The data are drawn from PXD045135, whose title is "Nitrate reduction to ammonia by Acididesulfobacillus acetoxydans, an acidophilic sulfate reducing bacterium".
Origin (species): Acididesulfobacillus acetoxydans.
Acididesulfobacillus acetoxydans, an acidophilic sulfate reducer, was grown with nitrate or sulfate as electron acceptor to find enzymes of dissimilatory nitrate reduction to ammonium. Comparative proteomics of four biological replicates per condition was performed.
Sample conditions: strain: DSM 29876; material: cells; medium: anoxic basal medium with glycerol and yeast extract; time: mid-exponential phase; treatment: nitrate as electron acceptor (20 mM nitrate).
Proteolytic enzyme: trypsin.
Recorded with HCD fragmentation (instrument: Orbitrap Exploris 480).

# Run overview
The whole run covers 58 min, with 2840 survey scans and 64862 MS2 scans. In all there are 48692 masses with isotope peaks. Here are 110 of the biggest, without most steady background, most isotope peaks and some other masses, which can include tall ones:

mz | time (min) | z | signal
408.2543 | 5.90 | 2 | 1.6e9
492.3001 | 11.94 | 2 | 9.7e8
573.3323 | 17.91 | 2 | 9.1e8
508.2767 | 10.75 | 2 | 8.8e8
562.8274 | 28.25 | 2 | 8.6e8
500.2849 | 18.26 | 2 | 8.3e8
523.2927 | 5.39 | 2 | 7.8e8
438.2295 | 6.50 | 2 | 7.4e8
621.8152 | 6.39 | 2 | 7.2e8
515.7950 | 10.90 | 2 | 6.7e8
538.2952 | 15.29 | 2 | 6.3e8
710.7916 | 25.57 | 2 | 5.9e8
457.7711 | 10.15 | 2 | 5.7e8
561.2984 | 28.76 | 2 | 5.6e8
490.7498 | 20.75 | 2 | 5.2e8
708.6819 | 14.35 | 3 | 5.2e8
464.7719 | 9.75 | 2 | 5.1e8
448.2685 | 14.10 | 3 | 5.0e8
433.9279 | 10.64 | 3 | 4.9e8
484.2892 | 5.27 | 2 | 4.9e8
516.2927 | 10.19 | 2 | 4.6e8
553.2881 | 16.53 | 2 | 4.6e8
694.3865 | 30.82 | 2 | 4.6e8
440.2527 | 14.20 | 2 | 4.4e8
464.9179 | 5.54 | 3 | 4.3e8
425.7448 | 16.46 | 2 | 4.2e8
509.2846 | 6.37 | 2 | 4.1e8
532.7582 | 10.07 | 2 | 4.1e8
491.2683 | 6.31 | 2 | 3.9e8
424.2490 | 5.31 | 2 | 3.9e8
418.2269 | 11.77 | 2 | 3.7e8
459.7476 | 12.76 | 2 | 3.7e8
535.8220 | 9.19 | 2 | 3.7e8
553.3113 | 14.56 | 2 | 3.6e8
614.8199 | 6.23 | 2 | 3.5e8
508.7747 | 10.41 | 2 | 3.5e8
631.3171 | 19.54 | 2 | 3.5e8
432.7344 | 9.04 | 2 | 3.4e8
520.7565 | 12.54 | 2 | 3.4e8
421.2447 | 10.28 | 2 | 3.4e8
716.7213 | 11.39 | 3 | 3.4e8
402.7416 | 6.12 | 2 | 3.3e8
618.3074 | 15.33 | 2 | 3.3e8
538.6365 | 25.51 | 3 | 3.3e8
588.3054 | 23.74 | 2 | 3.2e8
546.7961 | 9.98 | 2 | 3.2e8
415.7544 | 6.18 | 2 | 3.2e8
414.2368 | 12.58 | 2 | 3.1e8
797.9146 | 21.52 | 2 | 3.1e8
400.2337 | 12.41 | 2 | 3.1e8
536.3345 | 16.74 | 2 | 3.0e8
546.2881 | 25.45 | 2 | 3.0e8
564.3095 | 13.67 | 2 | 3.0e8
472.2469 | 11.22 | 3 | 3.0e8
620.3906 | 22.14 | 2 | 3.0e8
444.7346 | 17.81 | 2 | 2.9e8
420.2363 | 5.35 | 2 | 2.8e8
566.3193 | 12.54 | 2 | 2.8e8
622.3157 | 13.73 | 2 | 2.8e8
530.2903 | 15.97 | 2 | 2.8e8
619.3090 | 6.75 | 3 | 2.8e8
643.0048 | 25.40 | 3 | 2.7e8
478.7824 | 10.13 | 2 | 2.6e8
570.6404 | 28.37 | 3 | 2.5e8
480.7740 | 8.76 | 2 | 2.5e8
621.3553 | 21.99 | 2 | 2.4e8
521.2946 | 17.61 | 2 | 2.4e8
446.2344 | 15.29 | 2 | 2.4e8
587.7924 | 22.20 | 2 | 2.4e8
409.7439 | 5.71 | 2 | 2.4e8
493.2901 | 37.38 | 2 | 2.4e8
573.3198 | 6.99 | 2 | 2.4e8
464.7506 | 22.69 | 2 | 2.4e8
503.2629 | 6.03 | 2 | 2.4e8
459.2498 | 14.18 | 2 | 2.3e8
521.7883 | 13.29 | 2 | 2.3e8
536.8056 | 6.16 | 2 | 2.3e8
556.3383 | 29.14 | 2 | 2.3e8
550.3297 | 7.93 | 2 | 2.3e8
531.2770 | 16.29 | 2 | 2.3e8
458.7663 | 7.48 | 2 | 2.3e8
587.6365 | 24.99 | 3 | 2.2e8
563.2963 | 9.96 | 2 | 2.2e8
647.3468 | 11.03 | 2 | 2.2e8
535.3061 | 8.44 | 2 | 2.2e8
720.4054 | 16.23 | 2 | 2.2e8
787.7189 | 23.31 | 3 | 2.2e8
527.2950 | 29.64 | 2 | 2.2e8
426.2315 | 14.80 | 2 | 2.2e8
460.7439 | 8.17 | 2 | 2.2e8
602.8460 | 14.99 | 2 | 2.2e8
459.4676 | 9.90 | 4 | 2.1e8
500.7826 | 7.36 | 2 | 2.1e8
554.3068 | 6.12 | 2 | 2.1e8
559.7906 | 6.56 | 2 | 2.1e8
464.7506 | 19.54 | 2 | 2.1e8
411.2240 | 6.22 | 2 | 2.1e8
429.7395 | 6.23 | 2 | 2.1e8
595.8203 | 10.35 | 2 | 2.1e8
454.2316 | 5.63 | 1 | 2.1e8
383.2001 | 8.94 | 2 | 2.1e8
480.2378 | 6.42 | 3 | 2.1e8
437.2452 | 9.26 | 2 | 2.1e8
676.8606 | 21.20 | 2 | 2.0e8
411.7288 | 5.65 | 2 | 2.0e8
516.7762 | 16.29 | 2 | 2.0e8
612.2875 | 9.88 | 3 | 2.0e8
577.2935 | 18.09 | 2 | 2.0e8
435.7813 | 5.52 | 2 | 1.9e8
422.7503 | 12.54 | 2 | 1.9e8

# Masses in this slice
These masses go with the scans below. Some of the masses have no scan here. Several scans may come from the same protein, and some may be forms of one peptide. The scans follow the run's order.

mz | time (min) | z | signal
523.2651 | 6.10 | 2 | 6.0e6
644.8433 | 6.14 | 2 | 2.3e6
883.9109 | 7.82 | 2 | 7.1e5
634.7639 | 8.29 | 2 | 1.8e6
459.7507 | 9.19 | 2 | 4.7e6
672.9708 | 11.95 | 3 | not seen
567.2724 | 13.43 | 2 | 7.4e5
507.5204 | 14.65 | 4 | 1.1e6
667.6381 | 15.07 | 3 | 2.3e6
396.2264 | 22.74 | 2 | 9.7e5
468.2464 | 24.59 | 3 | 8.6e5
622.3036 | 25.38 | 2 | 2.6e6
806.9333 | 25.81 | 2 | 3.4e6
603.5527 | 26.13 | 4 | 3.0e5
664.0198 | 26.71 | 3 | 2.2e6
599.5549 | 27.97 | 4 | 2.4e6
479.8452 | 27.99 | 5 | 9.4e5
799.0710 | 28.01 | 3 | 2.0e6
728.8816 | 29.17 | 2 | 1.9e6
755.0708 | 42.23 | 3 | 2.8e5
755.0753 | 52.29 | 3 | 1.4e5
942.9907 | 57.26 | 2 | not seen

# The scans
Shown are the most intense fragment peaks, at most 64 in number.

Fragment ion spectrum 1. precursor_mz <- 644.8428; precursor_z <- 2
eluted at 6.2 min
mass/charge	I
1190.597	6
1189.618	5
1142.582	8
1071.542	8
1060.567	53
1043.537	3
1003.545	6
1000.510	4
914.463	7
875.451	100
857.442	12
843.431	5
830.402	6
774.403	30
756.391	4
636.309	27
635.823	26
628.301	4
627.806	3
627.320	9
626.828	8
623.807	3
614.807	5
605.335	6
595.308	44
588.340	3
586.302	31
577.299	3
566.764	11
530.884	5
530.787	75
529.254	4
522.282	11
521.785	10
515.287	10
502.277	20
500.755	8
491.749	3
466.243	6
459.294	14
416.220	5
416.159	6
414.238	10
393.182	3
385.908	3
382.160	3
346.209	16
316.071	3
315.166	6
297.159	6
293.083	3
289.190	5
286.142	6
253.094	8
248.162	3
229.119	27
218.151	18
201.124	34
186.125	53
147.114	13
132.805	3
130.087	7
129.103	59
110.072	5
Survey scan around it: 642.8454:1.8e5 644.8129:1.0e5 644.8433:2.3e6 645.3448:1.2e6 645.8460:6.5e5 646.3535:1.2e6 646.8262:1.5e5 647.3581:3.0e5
Shortlist:
1. VEGKTEGELGAAK | 0.99
From: Uncharacterized protein (DEACI_2922, A0A8S0W948)
Peak identities: y1-H2O = 129.103 | y1-NH3 = 130.087 | y1 = 147.114 | int(GK) = 186.125 | a2 = 201.124 | y2 = 218.151 | b2 = 229.119 | b3 = 286.142 | y3 = 289.190 | int(EGK-H2O) = 297.159 | int(EGK) = 315.166 | y4 = 346.209 | b4 = 414.238 | int(EGKT) = 416.220 | y5 = 459.294 | b10-H2O²⁺ = 491.749 | b10²⁺ = 500.755 | y10²⁺ = 502.277 | b5 = 515.287 | y11-H2O²⁺ = 521.785 | y11-NH3²⁺ = 522.282 | y11²⁺ = 530.787 | y12-H2O²⁺ = 586.302 | y6 = 588.340 | y12²⁺ = 595.308 | y8-H2O = 756.391 | y8 = 774.403 | b8 = 830.402 | y9-H2O = 857.442 | y9 = 875.451 | b10 = 1000.510 | y10 = 1003.545 | y11-NH3 = 1043.537 | y11 = 1060.567 | b11 = 1071.542 | b12 = 1142.582 | y12 = 1189.618

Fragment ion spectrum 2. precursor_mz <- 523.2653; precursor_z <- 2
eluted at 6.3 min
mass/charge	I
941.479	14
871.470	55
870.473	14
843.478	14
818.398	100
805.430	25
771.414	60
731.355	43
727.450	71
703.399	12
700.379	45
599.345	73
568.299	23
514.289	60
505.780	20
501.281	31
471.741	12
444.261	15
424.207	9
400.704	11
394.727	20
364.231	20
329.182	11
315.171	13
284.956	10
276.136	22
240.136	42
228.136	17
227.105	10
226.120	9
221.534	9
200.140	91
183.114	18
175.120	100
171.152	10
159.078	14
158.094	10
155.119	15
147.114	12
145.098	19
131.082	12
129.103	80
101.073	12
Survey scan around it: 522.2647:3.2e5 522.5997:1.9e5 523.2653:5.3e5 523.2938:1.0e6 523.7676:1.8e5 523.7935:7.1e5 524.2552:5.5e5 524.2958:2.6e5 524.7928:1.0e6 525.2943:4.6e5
Shortlist:
1. NLSYQQHR | 0.95
From: Mannose-1-phosphate guanylyltransferase (DEACI_0186, A0A8S0X2X1)
Peak identities: imm(Q) = 101.073 | y1-NH3 = 158.094 | y1 = 175.120 | a2 = 200.140 | b2 = 228.136 | y4-NH3²⁺ = 276.136 | b3 = 315.171 | y4 = 568.299 | y6 = 818.398

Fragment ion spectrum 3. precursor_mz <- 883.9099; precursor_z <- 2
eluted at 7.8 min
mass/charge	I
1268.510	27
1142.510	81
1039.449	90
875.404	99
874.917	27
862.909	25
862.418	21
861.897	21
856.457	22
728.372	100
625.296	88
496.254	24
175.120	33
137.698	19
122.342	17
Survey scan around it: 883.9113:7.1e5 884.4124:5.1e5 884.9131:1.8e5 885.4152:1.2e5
Shortlist:
1. LTQRNDGQNDESSFR | 0.90
From: Mannose-1-phosphate guanylyltransferase (DEACI_0186, A0A8S0X2X1)
Peak identities: y1 = 175.120 | y4 = 496.254 | y5 = 625.296 | b6 = 728.372 | p-NH3²⁺ = 875.404 | y9 = 1039.449 | y11 = 1268.510

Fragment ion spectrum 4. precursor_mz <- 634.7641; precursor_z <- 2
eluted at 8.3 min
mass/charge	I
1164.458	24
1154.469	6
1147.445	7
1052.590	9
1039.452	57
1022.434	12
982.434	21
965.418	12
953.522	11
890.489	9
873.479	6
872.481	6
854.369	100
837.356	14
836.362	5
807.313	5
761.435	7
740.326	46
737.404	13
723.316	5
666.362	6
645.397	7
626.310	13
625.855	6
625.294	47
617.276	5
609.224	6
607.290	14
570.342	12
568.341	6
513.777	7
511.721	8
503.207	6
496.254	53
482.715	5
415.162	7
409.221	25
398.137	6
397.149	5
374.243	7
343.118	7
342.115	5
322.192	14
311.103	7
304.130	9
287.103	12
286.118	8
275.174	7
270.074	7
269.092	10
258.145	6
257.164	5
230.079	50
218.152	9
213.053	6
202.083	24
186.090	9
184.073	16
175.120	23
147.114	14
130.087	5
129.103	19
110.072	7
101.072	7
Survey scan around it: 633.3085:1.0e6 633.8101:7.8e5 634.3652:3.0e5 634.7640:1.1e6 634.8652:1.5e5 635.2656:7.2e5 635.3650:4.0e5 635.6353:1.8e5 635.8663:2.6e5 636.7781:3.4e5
Compared with scan 3, this peptide measures about 498.29 Da lighter. Recurring here: scan 3's y1, y4, y5 and y9. Moved by the same mass: that scan's b6 to 230.079 (b2 here).
Shortlist:
1. NDGQNDESSFR | 0.99
From: Mannose-1-phosphate guanylyltransferase (DEACI_0186, A0A8S0X2X1)
Peak identities: imm(Q) = 101.072 | y1 = 175.120 | int(GQ) = 186.090 | a2 = 202.083 | b2-NH3 = 213.053 | b2 = 230.079 | b3-H2O = 269.092 | b3-NH3 = 270.074 | b3 = 287.103 | y2 = 322.192 | b4-H2O = 397.149 | b4-NH3 = 398.137 | y3 = 409.221 | b4 = 415.162 | y8-H2O²⁺ = 482.715 | y4 = 496.254 | y9-NH3²⁺ = 511.721 | y5-H2O = 607.290 | y5 = 625.294 | y6 = 740.326 | y7-H2O = 836.362 | y7-NH3 = 837.356 | y7 = 854.369 | y8 = 982.434 | y9-NH3 = 1022.434 | y9 = 1039.452 | y10 = 1154.469

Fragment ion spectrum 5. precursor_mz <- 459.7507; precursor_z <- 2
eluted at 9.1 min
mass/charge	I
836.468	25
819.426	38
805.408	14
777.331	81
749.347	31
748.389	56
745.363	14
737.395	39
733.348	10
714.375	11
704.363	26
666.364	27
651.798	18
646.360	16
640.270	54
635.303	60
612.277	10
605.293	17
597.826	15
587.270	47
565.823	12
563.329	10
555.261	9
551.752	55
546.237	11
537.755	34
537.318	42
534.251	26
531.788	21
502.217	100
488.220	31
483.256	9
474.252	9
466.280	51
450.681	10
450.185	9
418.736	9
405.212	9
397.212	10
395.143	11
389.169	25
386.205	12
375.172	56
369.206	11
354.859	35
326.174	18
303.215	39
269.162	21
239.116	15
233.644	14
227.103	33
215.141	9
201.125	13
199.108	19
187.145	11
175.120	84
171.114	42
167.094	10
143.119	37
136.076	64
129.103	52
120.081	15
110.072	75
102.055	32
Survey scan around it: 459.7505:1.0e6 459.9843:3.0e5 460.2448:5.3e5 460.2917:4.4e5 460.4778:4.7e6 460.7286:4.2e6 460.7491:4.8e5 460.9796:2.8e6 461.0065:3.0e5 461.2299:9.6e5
Shortlist:
1. VALTETER | 0.99
From: UvrABC system protein B (uvrB, A0A8S0XAC8)
Peak identities: imm(E) = 102.055 | a2 = 143.119 | b2 = 171.114 | y1 = 175.120 | y3 = 405.212 | y4 = 534.251 | y5 = 635.303 | y6 = 748.389 | y7 = 819.426

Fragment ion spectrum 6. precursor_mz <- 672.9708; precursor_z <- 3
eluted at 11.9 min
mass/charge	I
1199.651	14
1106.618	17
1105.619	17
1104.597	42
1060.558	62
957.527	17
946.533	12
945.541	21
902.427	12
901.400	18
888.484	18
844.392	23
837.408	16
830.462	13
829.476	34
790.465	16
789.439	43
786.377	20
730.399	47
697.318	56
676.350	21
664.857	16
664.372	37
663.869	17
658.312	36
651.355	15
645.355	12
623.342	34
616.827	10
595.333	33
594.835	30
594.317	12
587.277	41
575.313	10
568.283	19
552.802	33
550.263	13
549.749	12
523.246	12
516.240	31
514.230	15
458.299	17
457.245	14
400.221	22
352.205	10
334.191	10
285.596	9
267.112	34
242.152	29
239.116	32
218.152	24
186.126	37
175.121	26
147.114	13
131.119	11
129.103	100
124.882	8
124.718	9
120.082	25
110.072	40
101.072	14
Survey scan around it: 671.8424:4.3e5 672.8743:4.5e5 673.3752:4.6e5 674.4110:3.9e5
Shortlist:
1. HETSLEFNSADQAAGM[+15.9949]HR | 0.99
From: Uncharacterized protein (DEACI_2922, A0A8S0W948)
Peak identities: imm(Q) = 101.072 | imm(H) = 110.072 | imm(F) = 120.082 | y1 = 175.121 | a2 = 239.116 | b2 = 267.112 | b9-H2O²⁺ = 514.230 | y4 = 516.240 | b9²⁺ = 523.246 | b10-H2O²⁺ = 549.749 | b5-H2O = 550.263 | b5 = 568.283 | y5 = 587.277 | y6-CH4SO = 594.317 | y6 = 658.312 | b6 = 697.318 | y7 = 786.377 | y8-CH4SO = 837.408 | b7 = 844.392 | y8 = 901.400
Looks chimeric with: IQFQVGANKGQR, 2+, precursor 673.38. Ions: b2 = 242.152 | y7 = 730.399 | y8 = 829.476 | y9 = 957.527 | y10 = 1104.597

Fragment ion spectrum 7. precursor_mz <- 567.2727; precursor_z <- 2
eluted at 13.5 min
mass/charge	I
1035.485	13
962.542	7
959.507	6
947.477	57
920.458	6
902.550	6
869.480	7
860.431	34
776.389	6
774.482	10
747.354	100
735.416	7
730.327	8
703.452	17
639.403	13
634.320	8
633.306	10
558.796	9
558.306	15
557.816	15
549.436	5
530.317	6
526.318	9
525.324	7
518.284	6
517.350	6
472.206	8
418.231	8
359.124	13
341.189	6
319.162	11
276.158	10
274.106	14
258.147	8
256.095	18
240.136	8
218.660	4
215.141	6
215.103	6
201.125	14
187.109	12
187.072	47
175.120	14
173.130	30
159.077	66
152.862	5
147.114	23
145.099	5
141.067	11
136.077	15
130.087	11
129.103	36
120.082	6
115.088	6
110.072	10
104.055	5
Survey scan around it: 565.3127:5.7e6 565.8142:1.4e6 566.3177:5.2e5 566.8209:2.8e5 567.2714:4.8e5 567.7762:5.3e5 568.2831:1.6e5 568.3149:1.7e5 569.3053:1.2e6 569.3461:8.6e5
Shortlist:
1. DASINDEIEK | 0.99
From: UvrABC system protein B (uvrB, A0A8S0XAC8)
Peak identities: y1-H2O = 129.103 | y1-NH3 = 130.087 | y1 = 147.114 | a2 = 159.077 | int(SI-CO) = 173.130 | b2 = 187.072 | int(SI) = 201.125 | b3-H2O = 256.095 | y2-H2O = 258.147 | b3 = 274.106 | y2 = 276.158 | int(NDE) = 359.124 | int(INDE) = 472.206 | y4 = 518.284 | y5 = 633.306 | y6-NH3 = 730.327 | y6 = 747.354 | y7 = 860.431 | y8 = 947.477

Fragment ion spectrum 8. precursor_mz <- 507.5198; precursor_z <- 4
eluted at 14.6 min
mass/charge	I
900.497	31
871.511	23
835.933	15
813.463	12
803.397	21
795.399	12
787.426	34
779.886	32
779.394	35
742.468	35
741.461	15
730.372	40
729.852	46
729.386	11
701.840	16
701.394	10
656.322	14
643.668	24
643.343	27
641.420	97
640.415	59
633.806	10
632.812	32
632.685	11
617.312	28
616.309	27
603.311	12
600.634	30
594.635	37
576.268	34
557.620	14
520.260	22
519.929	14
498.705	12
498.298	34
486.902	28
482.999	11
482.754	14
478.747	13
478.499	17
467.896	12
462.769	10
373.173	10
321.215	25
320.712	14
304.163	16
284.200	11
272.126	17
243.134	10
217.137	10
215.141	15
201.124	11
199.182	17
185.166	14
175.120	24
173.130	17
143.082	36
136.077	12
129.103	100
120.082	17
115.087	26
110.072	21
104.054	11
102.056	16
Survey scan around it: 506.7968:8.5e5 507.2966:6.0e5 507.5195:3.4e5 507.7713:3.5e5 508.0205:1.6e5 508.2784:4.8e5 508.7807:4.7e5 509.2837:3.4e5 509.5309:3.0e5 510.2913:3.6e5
Shortlist:
1. VKELVGHLNGRPMYEER | 0.99
From: Mannose-1-phosphate guanylyltransferase (DEACI_0186, A0A8S0X2X1)
Peak identities: imm(E) = 102.056 | imm(M) = 104.054 | imm(H) = 110.072 | imm(Y) = 136.077 | y1 = 175.120 | y2 = 304.163 | y11³⁺ = 467.896 | y16⁴⁺ = 482.754 | y12³⁺ = 486.902 | y13³⁺ = 519.929 | y13³⁺ M+1 = 520.260 | y14³⁺ = 557.620 | y9²⁺ = 576.268 | y15³⁺ = 600.634 | y10²⁺ = 632.812 | y16³⁺ = 643.343 | y12²⁺ = 729.852 | y13²⁺ = 779.394 | y14²⁺ = 835.933
Looks chimeric with: AAETPVGIVR, 2+, precursor 506.80. Ions: b2 = 143.082 | b3 = 272.126 | b4 = 373.173 | y6 = 640.415 | y7 = 741.461

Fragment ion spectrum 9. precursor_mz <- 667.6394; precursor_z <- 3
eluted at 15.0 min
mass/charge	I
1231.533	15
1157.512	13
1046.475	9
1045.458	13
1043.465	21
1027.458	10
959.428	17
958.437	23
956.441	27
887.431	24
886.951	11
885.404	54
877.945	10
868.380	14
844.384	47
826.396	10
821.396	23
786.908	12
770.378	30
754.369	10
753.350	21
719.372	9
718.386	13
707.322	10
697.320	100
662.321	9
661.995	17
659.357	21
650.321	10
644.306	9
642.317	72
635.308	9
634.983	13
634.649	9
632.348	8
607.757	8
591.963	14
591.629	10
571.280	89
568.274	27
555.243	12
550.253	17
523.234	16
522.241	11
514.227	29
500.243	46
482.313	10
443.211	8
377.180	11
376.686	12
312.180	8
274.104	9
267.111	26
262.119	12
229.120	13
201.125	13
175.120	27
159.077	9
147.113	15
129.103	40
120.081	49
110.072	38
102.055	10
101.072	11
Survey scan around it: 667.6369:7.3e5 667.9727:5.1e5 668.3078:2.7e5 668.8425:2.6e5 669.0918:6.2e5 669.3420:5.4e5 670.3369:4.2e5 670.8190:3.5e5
Compared with scan 6, this peptide measures about 15.99 Da lighter. Shared peaks include scan 6's b2, b5, b6, b7, b9²⁺ and y1. Moved by the same mass: that scan's y4 to 500.243, y5 to 571.280, y6 to 642.317, y7 to 770.378, y8 to 885.404.
Shortlist:
1. HETSLEFNSADQAAGMHR | 0.99
From: Uncharacterized protein (DEACI_2922, A0A8S0W948)
Peak identities: imm(Q) = 101.072 | imm(E) = 102.055 | imm(H) = 110.072 | imm(F) = 120.081 | int(SA) = 159.077 | y1 = 175.120 | int(SL) = 201.125 | int(FN) = 262.119 | b2 = 267.111 | int(SAD) = 274.104 | y2 = 312.180 | y7-NH3²⁺ = 377.180 | y8²⁺ = 443.211 | y4 = 500.243 | b9-H2O²⁺ = 514.227 | y10²⁺ = 522.241 | b9²⁺ = 523.234 | b5 = 568.274 | y5 = 571.280 | b11-NH3²⁺ = 607.757 | y6 = 642.317 | b6 = 697.320 | y7-NH3 = 753.350 | y7 = 770.378 | b7 = 844.384 | y8-NH3 = 868.380 | y8 = 885.404 | y9 = 956.441 | b8 = 958.437 | b9-H2O = 1027.458 | y10 = 1043.465 | b9 = 1045.458 | y11 = 1157.512 | b11 = 1231.533

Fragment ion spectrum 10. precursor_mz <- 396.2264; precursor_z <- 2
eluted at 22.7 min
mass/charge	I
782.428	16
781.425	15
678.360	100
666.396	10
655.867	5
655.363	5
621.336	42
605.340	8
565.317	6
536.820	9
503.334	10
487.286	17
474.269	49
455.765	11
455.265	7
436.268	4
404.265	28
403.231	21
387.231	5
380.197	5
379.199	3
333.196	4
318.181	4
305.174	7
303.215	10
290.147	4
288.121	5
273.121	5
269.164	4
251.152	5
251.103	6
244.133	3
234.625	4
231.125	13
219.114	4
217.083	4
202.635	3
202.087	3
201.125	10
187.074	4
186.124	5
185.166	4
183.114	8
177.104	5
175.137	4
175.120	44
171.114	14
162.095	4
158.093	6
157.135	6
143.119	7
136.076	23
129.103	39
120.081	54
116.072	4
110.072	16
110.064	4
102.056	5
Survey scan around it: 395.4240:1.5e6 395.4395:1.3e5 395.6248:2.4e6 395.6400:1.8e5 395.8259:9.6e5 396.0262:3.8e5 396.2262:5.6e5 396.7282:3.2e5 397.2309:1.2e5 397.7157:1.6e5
Shortlist:
1. LGFALDR | 0.99
From: Mannose-1-phosphate guanylyltransferase (DEACI_0186, A0A8S0X2X1)
Peak identities: imm(F) = 120.081 | a2 = 143.119 | y1-NH3 = 158.093 | b2 = 171.114 | y1 = 175.120 | int(FA) = 219.114 | y2-NH3 = 273.121 | y2 = 290.147 | b3 = 318.181 | y3 = 403.231 | y4 = 474.269 | y5 = 621.336 | y6 = 678.360
Looks chimeric with: GKHIEVTDALKDYVTKR, 5+, precursor 395.42. Ions: b2 = 186.124 | y2 = 303.215 | y3 = 404.265 | b4 = 436.268 | y4 = 503.334 | y5 = 666.396 | y6 = 781.425

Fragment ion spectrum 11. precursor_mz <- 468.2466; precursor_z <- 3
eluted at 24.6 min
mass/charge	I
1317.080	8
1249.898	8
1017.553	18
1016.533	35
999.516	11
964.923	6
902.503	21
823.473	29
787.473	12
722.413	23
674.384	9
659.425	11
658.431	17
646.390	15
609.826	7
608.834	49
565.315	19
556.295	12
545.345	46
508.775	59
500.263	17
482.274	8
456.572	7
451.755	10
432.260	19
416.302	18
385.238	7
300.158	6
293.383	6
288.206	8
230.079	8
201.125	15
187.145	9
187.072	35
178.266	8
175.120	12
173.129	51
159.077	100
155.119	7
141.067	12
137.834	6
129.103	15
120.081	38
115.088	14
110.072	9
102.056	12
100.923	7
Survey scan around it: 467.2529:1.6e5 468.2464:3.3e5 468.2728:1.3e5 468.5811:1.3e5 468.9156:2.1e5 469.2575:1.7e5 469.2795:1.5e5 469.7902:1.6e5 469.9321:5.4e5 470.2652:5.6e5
Relative to scan 7, this peptide measures about 269.19 Da heavier. Shared peaks include that scan's b2. Shifted by that mass: that scan's y1 to 416.302 (y3 here), y2 to 545.345 (y4 here), y4 to 787.473 (y6 here), y5 to 902.503 (y7 here), y6 to 1016.533 (y8 here).
Shortlist:
1. DASINDEIEKLR | 0.99
From: UvrABC system protein B (uvrB, A0A8S0XAC8)
Peak identities: imm(E) = 102.056 | a2 = 159.077 | int(SI-CO) = 173.129 | y1 = 175.120 | b2 = 187.072 | int(SI) = 201.125 | int(ND) = 230.079 | y2 = 288.206 | y6-H2O²⁺ = 385.238 | y3 = 416.302 | y7²⁺ = 451.755 | y8-NH3²⁺ = 500.263 | y8²⁺ = 508.775 | y4 = 545.345 | y9²⁺ = 565.315 | y10²⁺ = 608.834 | y5 = 658.431 | y6 = 787.473 | y7 = 902.503 | y8-NH3 = 999.516 | y8 = 1016.533

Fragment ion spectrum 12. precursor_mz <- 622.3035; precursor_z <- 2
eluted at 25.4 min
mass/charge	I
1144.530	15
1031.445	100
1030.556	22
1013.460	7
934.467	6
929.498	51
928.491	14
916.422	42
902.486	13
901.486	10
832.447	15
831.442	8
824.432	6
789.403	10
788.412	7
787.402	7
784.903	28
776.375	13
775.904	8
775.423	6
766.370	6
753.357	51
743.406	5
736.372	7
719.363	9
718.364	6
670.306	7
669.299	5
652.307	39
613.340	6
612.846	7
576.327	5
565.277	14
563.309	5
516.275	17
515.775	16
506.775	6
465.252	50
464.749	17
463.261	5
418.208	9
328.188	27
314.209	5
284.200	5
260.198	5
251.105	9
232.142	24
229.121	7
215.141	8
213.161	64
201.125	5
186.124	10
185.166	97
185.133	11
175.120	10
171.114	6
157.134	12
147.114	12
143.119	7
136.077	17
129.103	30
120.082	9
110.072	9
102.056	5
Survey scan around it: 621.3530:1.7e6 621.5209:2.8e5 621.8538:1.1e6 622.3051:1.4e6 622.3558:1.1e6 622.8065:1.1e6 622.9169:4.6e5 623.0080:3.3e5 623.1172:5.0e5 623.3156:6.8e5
Shortlist:
1. VLDYTSFADGR | 0.99
From: Mannose-1-phosphate guanylyltransferase (DEACI_0186, A0A8S0X2X1)
Peak identities: imm(F) = 120.082 | imm(Y) = 136.077 | y1 = 175.120 | a2 = 185.166 | int(LD-CO) = 201.125 | b2 = 213.161 | int(LD) = 229.121 | y2 = 232.142 | b3 = 328.188 | y4 = 418.208 | y5 = 565.277 | y6 = 652.307 | y7 = 753.357 | y8 = 916.422 | y9 = 1031.445 | y10 = 1144.530

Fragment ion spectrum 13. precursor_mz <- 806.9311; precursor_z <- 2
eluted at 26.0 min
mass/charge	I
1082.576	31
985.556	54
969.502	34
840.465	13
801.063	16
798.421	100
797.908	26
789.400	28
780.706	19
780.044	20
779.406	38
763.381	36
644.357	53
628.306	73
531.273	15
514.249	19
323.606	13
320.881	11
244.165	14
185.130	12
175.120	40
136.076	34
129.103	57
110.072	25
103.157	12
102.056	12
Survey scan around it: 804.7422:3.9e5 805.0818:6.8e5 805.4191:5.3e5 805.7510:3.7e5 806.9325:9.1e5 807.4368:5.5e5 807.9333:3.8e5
Shortlist:
1. RVEAGDVLEIPAGMR | 0.90
From: Mannose-1-phosphate guanylyltransferase (DEACI_0186, A0A8S0X2X1)
Peak identities: imm(E) = 102.056 | y1 = 175.120 | y5-NH3 = 514.249 | y5 = 531.273 | b6 = 628.306 | y6 = 644.357 | p-NH3²⁺ = 798.421 | b8 = 840.465 | b9 = 969.502 | y9 = 985.556 | b10 = 1082.576

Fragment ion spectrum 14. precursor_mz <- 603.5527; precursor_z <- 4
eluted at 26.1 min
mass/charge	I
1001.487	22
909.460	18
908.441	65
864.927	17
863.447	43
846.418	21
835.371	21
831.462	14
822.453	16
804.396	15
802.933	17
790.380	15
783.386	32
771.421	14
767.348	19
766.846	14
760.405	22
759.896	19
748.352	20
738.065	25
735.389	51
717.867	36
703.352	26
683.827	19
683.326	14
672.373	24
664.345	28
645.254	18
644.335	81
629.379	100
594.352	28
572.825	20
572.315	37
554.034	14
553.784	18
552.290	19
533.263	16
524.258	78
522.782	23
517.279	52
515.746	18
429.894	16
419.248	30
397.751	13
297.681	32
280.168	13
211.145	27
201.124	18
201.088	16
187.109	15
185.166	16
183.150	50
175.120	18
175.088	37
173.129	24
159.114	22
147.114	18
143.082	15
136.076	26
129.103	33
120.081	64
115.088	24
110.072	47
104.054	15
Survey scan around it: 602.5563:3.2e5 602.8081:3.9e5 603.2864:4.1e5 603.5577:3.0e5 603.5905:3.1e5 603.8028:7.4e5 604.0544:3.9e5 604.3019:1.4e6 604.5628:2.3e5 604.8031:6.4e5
Shortlist:
1. TMHAGM[+15.9949]PQGPEHELHIPLPFR | 0.55
2. TM[+15.9949]HAGMPQGPEHELHIPLPFR | 0.35
From: Uncharacterized protein (DEACI_2922, A0A8S0W948)
Peak identities for the first candidate: imm(M) = 104.054 | imm(H) = 110.072 | imm(F) = 120.081 | y1 = 175.120 | y3 = 419.248 | y5 = 629.379 | b6 = 645.254 | b14²⁺ = 766.846 | b14²⁺ M+1 = 767.348 | y13²⁺ = 771.421 | b15²⁺ = 835.371

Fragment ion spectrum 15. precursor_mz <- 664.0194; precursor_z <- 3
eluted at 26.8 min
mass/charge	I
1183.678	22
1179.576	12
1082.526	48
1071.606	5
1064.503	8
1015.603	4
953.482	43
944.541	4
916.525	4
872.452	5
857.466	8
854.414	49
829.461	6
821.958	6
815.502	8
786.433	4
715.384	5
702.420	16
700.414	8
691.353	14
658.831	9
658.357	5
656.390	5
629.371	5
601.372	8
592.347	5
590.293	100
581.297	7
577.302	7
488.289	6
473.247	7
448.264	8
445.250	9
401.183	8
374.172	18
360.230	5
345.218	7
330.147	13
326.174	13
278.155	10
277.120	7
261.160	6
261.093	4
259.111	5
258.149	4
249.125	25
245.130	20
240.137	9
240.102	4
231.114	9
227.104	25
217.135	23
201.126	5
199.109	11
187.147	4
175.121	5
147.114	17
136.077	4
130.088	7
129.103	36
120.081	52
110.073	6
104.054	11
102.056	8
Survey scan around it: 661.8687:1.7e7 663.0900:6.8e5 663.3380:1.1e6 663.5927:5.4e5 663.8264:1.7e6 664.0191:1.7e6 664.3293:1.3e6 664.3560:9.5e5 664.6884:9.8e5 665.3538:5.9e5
Shortlist:
1. EFAAMEKPAAELTLQVNK | 0.99
From: Uncharacterized protein (DEACI_2922, A0A8S0W948)
Peak identities: a1 = 102.056 | imm(M) = 104.054 | imm(F) = 120.081 | y1-H2O = 129.103 | y1-NH3 = 130.088 | y1 = 147.114 | int(PAA) = 240.137 | a2 = 249.125 | b2-H2O = 259.111 | y2 = 261.160 | b2 = 277.120 | b3-H2O = 330.147 | y3 = 360.230 | b4-H2O = 401.183 | y4 = 488.289 | y11²⁺ = 592.347 | y5 = 601.372 | y12²⁺ = 656.390 | p-NH3³⁺ = 658.357 | y6 = 702.420 | y14²⁺ = 786.433 | y7 = 815.502 | y15²⁺ = 821.958 | y16²⁺ = 857.466 | y8 = 944.541 | y9 = 1015.603 | y11 = 1183.678
Looks chimeric with: FPEVYNEGLMK, 2+, precursor 663.83. Ions: b2 = 245.130 | y2 = 278.155 | b3 = 374.172 | y4 = 448.264 | b4 = 473.247 | y6 = 691.353 | y7 = 854.414 | y8 = 953.482 | y9 = 1082.526 | y10 = 1179.576

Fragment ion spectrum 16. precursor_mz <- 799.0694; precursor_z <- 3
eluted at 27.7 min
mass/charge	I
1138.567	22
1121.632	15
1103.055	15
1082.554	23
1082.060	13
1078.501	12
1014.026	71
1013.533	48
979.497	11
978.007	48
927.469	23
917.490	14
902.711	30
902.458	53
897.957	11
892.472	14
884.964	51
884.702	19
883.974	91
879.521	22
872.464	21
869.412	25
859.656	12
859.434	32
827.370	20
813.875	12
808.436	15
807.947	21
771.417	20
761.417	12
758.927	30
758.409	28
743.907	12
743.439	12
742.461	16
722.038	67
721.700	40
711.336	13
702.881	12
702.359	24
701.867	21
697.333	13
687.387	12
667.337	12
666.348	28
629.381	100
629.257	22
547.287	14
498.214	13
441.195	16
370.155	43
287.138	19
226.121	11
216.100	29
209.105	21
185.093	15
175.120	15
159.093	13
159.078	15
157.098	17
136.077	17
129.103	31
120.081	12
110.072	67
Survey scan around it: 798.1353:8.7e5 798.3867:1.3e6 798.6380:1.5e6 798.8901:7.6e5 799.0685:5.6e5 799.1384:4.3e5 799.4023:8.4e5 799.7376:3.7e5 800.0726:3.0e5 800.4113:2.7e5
Shortlist:
1. TMHAGMPQGPEHELHIPLPFR | 0.99
From: Uncharacterized protein (DEACI_2922, A0A8S0W948)
Peak identities: imm(H) = 110.072 | imm(F) = 120.081 | y1 = 175.120 | b3 = 370.155 | b4 = 441.195 | b5 = 498.214 | b6 = 629.257 | y5 = 629.381 | y19³⁺ = 721.700 | y19³⁺ M+1 = 722.038 | y6 = 742.461 | y13²⁺ = 771.417 | b15²⁺ = 827.370 | y7 = 879.521 | y15²⁺ = 883.974 | y17²⁺ = 978.007 | y18²⁺ = 1013.533 | y18²⁺ M+1 = 1014.026 | y19²⁺ = 1082.060 | y19²⁺ M+1 = 1082.554 | y9 = 1121.632 | y20-H2O²⁺ = 1138.567

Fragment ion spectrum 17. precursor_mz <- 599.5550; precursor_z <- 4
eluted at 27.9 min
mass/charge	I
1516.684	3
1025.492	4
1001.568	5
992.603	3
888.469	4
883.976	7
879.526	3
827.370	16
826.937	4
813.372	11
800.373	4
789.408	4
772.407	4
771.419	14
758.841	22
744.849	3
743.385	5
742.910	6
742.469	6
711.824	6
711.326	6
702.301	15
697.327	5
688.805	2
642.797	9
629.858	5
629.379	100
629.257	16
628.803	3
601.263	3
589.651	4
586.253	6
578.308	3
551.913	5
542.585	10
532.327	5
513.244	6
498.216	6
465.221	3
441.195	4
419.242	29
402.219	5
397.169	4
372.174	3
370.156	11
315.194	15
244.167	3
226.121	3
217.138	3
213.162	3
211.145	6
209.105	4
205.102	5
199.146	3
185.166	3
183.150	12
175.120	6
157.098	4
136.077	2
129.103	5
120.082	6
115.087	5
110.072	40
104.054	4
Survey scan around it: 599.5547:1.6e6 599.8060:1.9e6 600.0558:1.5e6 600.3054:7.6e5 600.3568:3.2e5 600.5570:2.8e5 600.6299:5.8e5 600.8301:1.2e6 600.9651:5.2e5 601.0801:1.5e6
Same neutral mass as scan 16, at another charge and at about the same time. Shared peaks include that scan's b6, b15²⁺, y1, y5, y6, y7, y13²⁺ and y15²⁺.
Shortlist:
1. TMHAGMPQGPEHELHIPLPFR | 0.99
From: Uncharacterized protein (DEACI_2922, A0A8S0W948)
Peak identities: imm(M) = 104.054 | imm(H) = 110.072 | imm(F) = 120.082 | y1 = 175.120 | int(IP-CO) = 183.150 | a2 = 205.102 | int(HA) = 209.105 | int(IP) = 211.145 | int(PQ) = 226.121 | y5²⁺ = 315.194 | b3 = 370.156 | int(MHAG) = 397.169 | y3-NH3 = 402.219 | y3 = 419.242 | b4 = 441.195 | b5 = 498.216 | y4 = 532.327 | b15³⁺ = 551.913 | y15³⁺ = 589.651 | a6 = 601.263 | b6 = 629.257 | y5 = 629.379 | y10²⁺ = 629.858 | b13²⁺ = 702.301 | y6 = 742.469 | y12²⁺ = 742.910 | b14²⁺ = 758.841 | y13²⁺ = 771.419 | y14-NH3²⁺ = 826.937 | b15²⁺ = 827.370 | y7 = 879.526 | y15²⁺ = 883.976 | y8 = 992.603 | b14 = 1516.684

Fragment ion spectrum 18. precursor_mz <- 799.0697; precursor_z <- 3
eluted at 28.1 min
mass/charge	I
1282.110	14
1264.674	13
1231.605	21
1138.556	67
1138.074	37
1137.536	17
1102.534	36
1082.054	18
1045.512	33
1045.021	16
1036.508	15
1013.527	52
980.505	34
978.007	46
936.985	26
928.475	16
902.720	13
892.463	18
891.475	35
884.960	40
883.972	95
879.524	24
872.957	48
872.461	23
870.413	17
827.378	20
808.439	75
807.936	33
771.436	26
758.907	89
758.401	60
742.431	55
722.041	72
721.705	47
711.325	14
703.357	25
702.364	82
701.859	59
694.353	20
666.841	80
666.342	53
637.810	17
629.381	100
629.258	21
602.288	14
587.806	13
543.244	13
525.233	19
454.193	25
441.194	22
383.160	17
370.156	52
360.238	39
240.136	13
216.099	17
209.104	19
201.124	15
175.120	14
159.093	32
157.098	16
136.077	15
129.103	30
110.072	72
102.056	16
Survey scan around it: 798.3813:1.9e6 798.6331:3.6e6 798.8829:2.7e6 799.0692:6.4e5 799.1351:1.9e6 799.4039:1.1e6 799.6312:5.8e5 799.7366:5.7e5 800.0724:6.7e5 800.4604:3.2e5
Same precursor as scan 16 and at about the same time. Recurring here: that scan's y1, y5, y7, y15²⁺, y17²⁺, y18²⁺, y19²⁺ and y19³⁺.
Shortlist:
1. TMHAGMPQGPEHELHIPLPFR | 0.90
From: Uncharacterized protein (DEACI_2922, A0A8S0W948)
Peak identities: imm(E) = 102.056 | imm(H) = 110.072 | y1 = 175.120 | b3 = 370.156 | b4 = 441.194 | b6 = 629.258 | y5 = 629.381 | y19³⁺ = 721.705 | y19³⁺ M+1 = 722.041 | b15²⁺ = 827.378 | y7 = 879.524 | y15²⁺ = 883.972 | y17²⁺ = 978.007 | y18²⁺ = 1013.527 | y19²⁺ = 1082.054 | b20-NH3²⁺ = 1102.534

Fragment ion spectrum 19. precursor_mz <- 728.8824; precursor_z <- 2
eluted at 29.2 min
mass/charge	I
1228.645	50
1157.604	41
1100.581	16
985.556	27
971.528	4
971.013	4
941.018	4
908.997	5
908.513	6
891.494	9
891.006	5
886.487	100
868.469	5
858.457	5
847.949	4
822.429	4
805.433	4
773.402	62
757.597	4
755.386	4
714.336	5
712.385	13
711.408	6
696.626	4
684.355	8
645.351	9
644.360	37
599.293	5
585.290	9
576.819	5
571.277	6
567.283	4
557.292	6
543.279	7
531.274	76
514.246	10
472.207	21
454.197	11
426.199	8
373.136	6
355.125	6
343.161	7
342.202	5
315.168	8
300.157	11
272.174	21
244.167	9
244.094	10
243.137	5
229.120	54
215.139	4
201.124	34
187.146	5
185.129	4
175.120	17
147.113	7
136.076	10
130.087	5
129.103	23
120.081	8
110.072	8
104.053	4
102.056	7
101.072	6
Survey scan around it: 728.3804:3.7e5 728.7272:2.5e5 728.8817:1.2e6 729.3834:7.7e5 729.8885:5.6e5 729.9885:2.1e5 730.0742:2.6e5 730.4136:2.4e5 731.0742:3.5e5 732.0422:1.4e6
Compared with scan 13, the neutral mass is about 156.10 Da lighter. Shared peaks include scan 13's y1, y5, y6 and y9. Moved by the same mass: scan 13's b6 to 472.207 (b5 here), b8 to 684.355 (b7 here).
Shortlist:
1. VEAGDVLEIPAGMR | 0.99
From: Mannose-1-phosphate guanylyltransferase (DEACI_0186, A0A8S0X2X1)
Peak identities: imm(E) = 102.056 | imm(M) = 104.053 | y1 = 175.120 | a2 = 201.124 | int(LE-CO) = 215.139 | b2 = 229.120 | int(LE) = 243.137 | int(AGD) = 244.094 | b3 = 300.157 | int(VLE) = 342.202 | int(AGDV) = 343.161 | int(EAGD) = 373.136 | b5-H2O = 454.197 | b5 = 472.207 | y5-NH3 = 514.246 | y5 = 531.274 | a6 = 543.279 | b6 = 571.277 | y6 = 644.360 | b7 = 684.355 | y7-H2O = 755.386 | y7 = 773.402 | y8-H2O = 868.469 | y8 = 886.487 | y9 = 985.556 | y10 = 1100.581 | y11 = 1157.604 | y12 = 1228.645

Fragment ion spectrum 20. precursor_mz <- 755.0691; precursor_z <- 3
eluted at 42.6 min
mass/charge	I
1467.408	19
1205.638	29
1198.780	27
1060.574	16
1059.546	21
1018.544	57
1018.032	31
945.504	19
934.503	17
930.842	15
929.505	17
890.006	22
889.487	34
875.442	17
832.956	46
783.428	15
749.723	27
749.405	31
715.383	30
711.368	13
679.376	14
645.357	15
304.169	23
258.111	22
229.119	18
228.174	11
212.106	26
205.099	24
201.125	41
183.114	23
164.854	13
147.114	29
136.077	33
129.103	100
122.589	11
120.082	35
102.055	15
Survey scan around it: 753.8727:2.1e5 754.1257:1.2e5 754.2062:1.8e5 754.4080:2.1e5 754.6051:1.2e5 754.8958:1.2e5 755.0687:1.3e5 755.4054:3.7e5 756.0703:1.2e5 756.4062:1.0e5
Relative to scan 1, the neutral mass is about 974.51 Da heavier. Recurring here: that scan's y1, y9 and y11. Moved by the same mass, divided by the ion's charge: that scan's y11²⁺ to 1018.032 (y19²⁺ here).
Shortlist:
1. EVEQITFKVEGKTEGELGAAK | 0.90
From: Uncharacterized protein (DEACI_2922, A0A8S0W948)
Peak identities: a1 = 102.055 | imm(F) = 120.082 | y1-H2O = 129.103 | y1 = 147.114 | a2 = 201.125 | b2 = 229.119 | y7 = 645.357 | y16²⁺ = 832.956 | y9 = 875.442 | y17²⁺ = 889.487 | y19²⁺ = 1018.032 | y11 = 1060.574

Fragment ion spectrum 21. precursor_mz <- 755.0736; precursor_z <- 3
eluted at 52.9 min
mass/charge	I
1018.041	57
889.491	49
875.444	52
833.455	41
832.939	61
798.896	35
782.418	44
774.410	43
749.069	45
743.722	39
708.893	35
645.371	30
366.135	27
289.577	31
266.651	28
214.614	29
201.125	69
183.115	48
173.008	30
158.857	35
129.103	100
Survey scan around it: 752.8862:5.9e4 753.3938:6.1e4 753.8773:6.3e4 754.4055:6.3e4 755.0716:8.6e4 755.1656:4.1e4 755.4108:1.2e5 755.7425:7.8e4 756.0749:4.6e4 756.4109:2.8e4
The same precursor as scan 20, but 10 min later. Shared peaks include scan 20's y9, y16²⁺, y17²⁺ and y19²⁺.
Shortlist:
1. EVEQITFKVEGKTEGELGAAK | 0.90
From: Uncharacterized protein (DEACI_2922, A0A8S0W948)
Peak identities: y1-H2O = 129.103 | a2 = 201.125 | y14²⁺ = 708.893 | p-H2O³⁺ = 749.069 | y8 = 774.410 | y15²⁺ = 782.418 | y16²⁺ = 832.939 | y9 = 875.444 | y17²⁺ = 889.491 | y19²⁺ = 1018.041

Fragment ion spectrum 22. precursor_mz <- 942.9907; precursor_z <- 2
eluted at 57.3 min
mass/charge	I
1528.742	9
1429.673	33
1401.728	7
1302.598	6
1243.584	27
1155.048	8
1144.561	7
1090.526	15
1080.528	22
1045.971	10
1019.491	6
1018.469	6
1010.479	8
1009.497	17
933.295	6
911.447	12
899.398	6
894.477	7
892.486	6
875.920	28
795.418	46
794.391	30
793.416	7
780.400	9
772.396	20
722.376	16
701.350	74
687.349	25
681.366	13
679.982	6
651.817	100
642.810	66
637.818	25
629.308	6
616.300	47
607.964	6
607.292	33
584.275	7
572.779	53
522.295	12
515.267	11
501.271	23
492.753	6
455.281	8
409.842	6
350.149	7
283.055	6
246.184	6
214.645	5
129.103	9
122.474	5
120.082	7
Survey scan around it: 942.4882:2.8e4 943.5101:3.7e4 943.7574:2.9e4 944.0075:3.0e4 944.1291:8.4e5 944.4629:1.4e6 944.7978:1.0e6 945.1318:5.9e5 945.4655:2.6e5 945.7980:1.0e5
Shortlist: unassigned

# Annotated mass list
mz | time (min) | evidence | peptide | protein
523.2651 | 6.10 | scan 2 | NLSYQQHR | Mannose-1-phosphate guanylyltransferase (A0A8S0X2X1)
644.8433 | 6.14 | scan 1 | VEGKTEGELGAAK | Uncharacterized protein (A0A8S0W948)
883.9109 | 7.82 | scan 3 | LTQRNDGQNDESSFR | Mannose-1-phosphate guanylyltransferase (A0A8S0X2X1)
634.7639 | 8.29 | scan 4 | NDGQNDESSFR | Mannose-1-phosphate guanylyltransferase (A0A8S0X2X1)
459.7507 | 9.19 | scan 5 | VALTETER | uvrB
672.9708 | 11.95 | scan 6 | HETSLEFNSADQAAGM[+15.9949]HR | Uncharacterized protein (A0A8S0W948)
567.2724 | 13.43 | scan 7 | DASINDEIEK | uvrB
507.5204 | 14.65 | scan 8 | VKELVGHLNGRPMYEER | Mannose-1-phosphate guanylyltransferase (A0A8S0X2X1)
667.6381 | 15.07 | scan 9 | HETSLEFNSADQAAGMHR | Uncharacterized protein (A0A8S0W948)
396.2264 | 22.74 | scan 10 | LGFALDR | Mannose-1-phosphate guanylyltransferase (A0A8S0X2X1)
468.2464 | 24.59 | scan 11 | DASINDEIEKLR | uvrB
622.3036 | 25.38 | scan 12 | VLDYTSFADGR | Mannose-1-phosphate guanylyltransferase (A0A8S0X2X1)
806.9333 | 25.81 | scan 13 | RVEAGDVLEIPAGMR | Mannose-1-phosphate guanylyltransferase (A0A8S0X2X1)
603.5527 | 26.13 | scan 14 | TMHAGM[+15.9949]PQGPEHELHIPLPFR (site uncertain) | Uncharacterized protein (A0A8S0W948)
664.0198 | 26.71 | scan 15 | EFAAMEKPAAELTLQVNK | Uncharacterized protein (A0A8S0W948)
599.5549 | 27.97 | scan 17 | TMHAGMPQGPEHELHIPLPFR | Uncharacterized protein (A0A8S0W948)
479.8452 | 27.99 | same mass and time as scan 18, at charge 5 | TMHAGMPQGPEHELHIPLPFR | Uncharacterized protein (A0A8S0W948)
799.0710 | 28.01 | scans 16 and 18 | TMHAGMPQGPEHELHIPLPFR | Uncharacterized protein (A0A8S0W948)
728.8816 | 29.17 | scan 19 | VEAGDVLEIPAGMR | Mannose-1-phosphate guanylyltransferase (A0A8S0X2X1)
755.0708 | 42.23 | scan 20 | EVEQITFKVEGKTEGELGAAK | Uncharacterized protein (A0A8S0W948)
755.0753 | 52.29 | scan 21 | EVEQITFKVEGKTEGELGAAK | Uncharacterized protein (A0A8S0W948)
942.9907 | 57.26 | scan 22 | not assigned | -

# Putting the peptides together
- Scans 1, 6, 9, 14, 15, 16, 17, 18, 20 and 21: 5 peptides of Uncharacterized protein (DEACI_2922, A0A8S0W948). These scans cover residues 68-85, 151-189 and 192-212 of its 224 residues.
- Scans 2, 3, 4, 8, 10, 12, 13 and 19: 8 peptides of Mannose-1-phosphate guanylyltransferase (DEACI_0186, A0A8S0X2X1). These scans cover residues 179-193, 226-232, 345-361, 368-378, 392-399 and 422-436 of its 477 residues.
- Scans 5, 7 and 11: 3 peptides of UvrABC system protein B (uvrB, A0A8S0XAC8). These scans cover residues 110-121 and 560-567 of its 694 residues.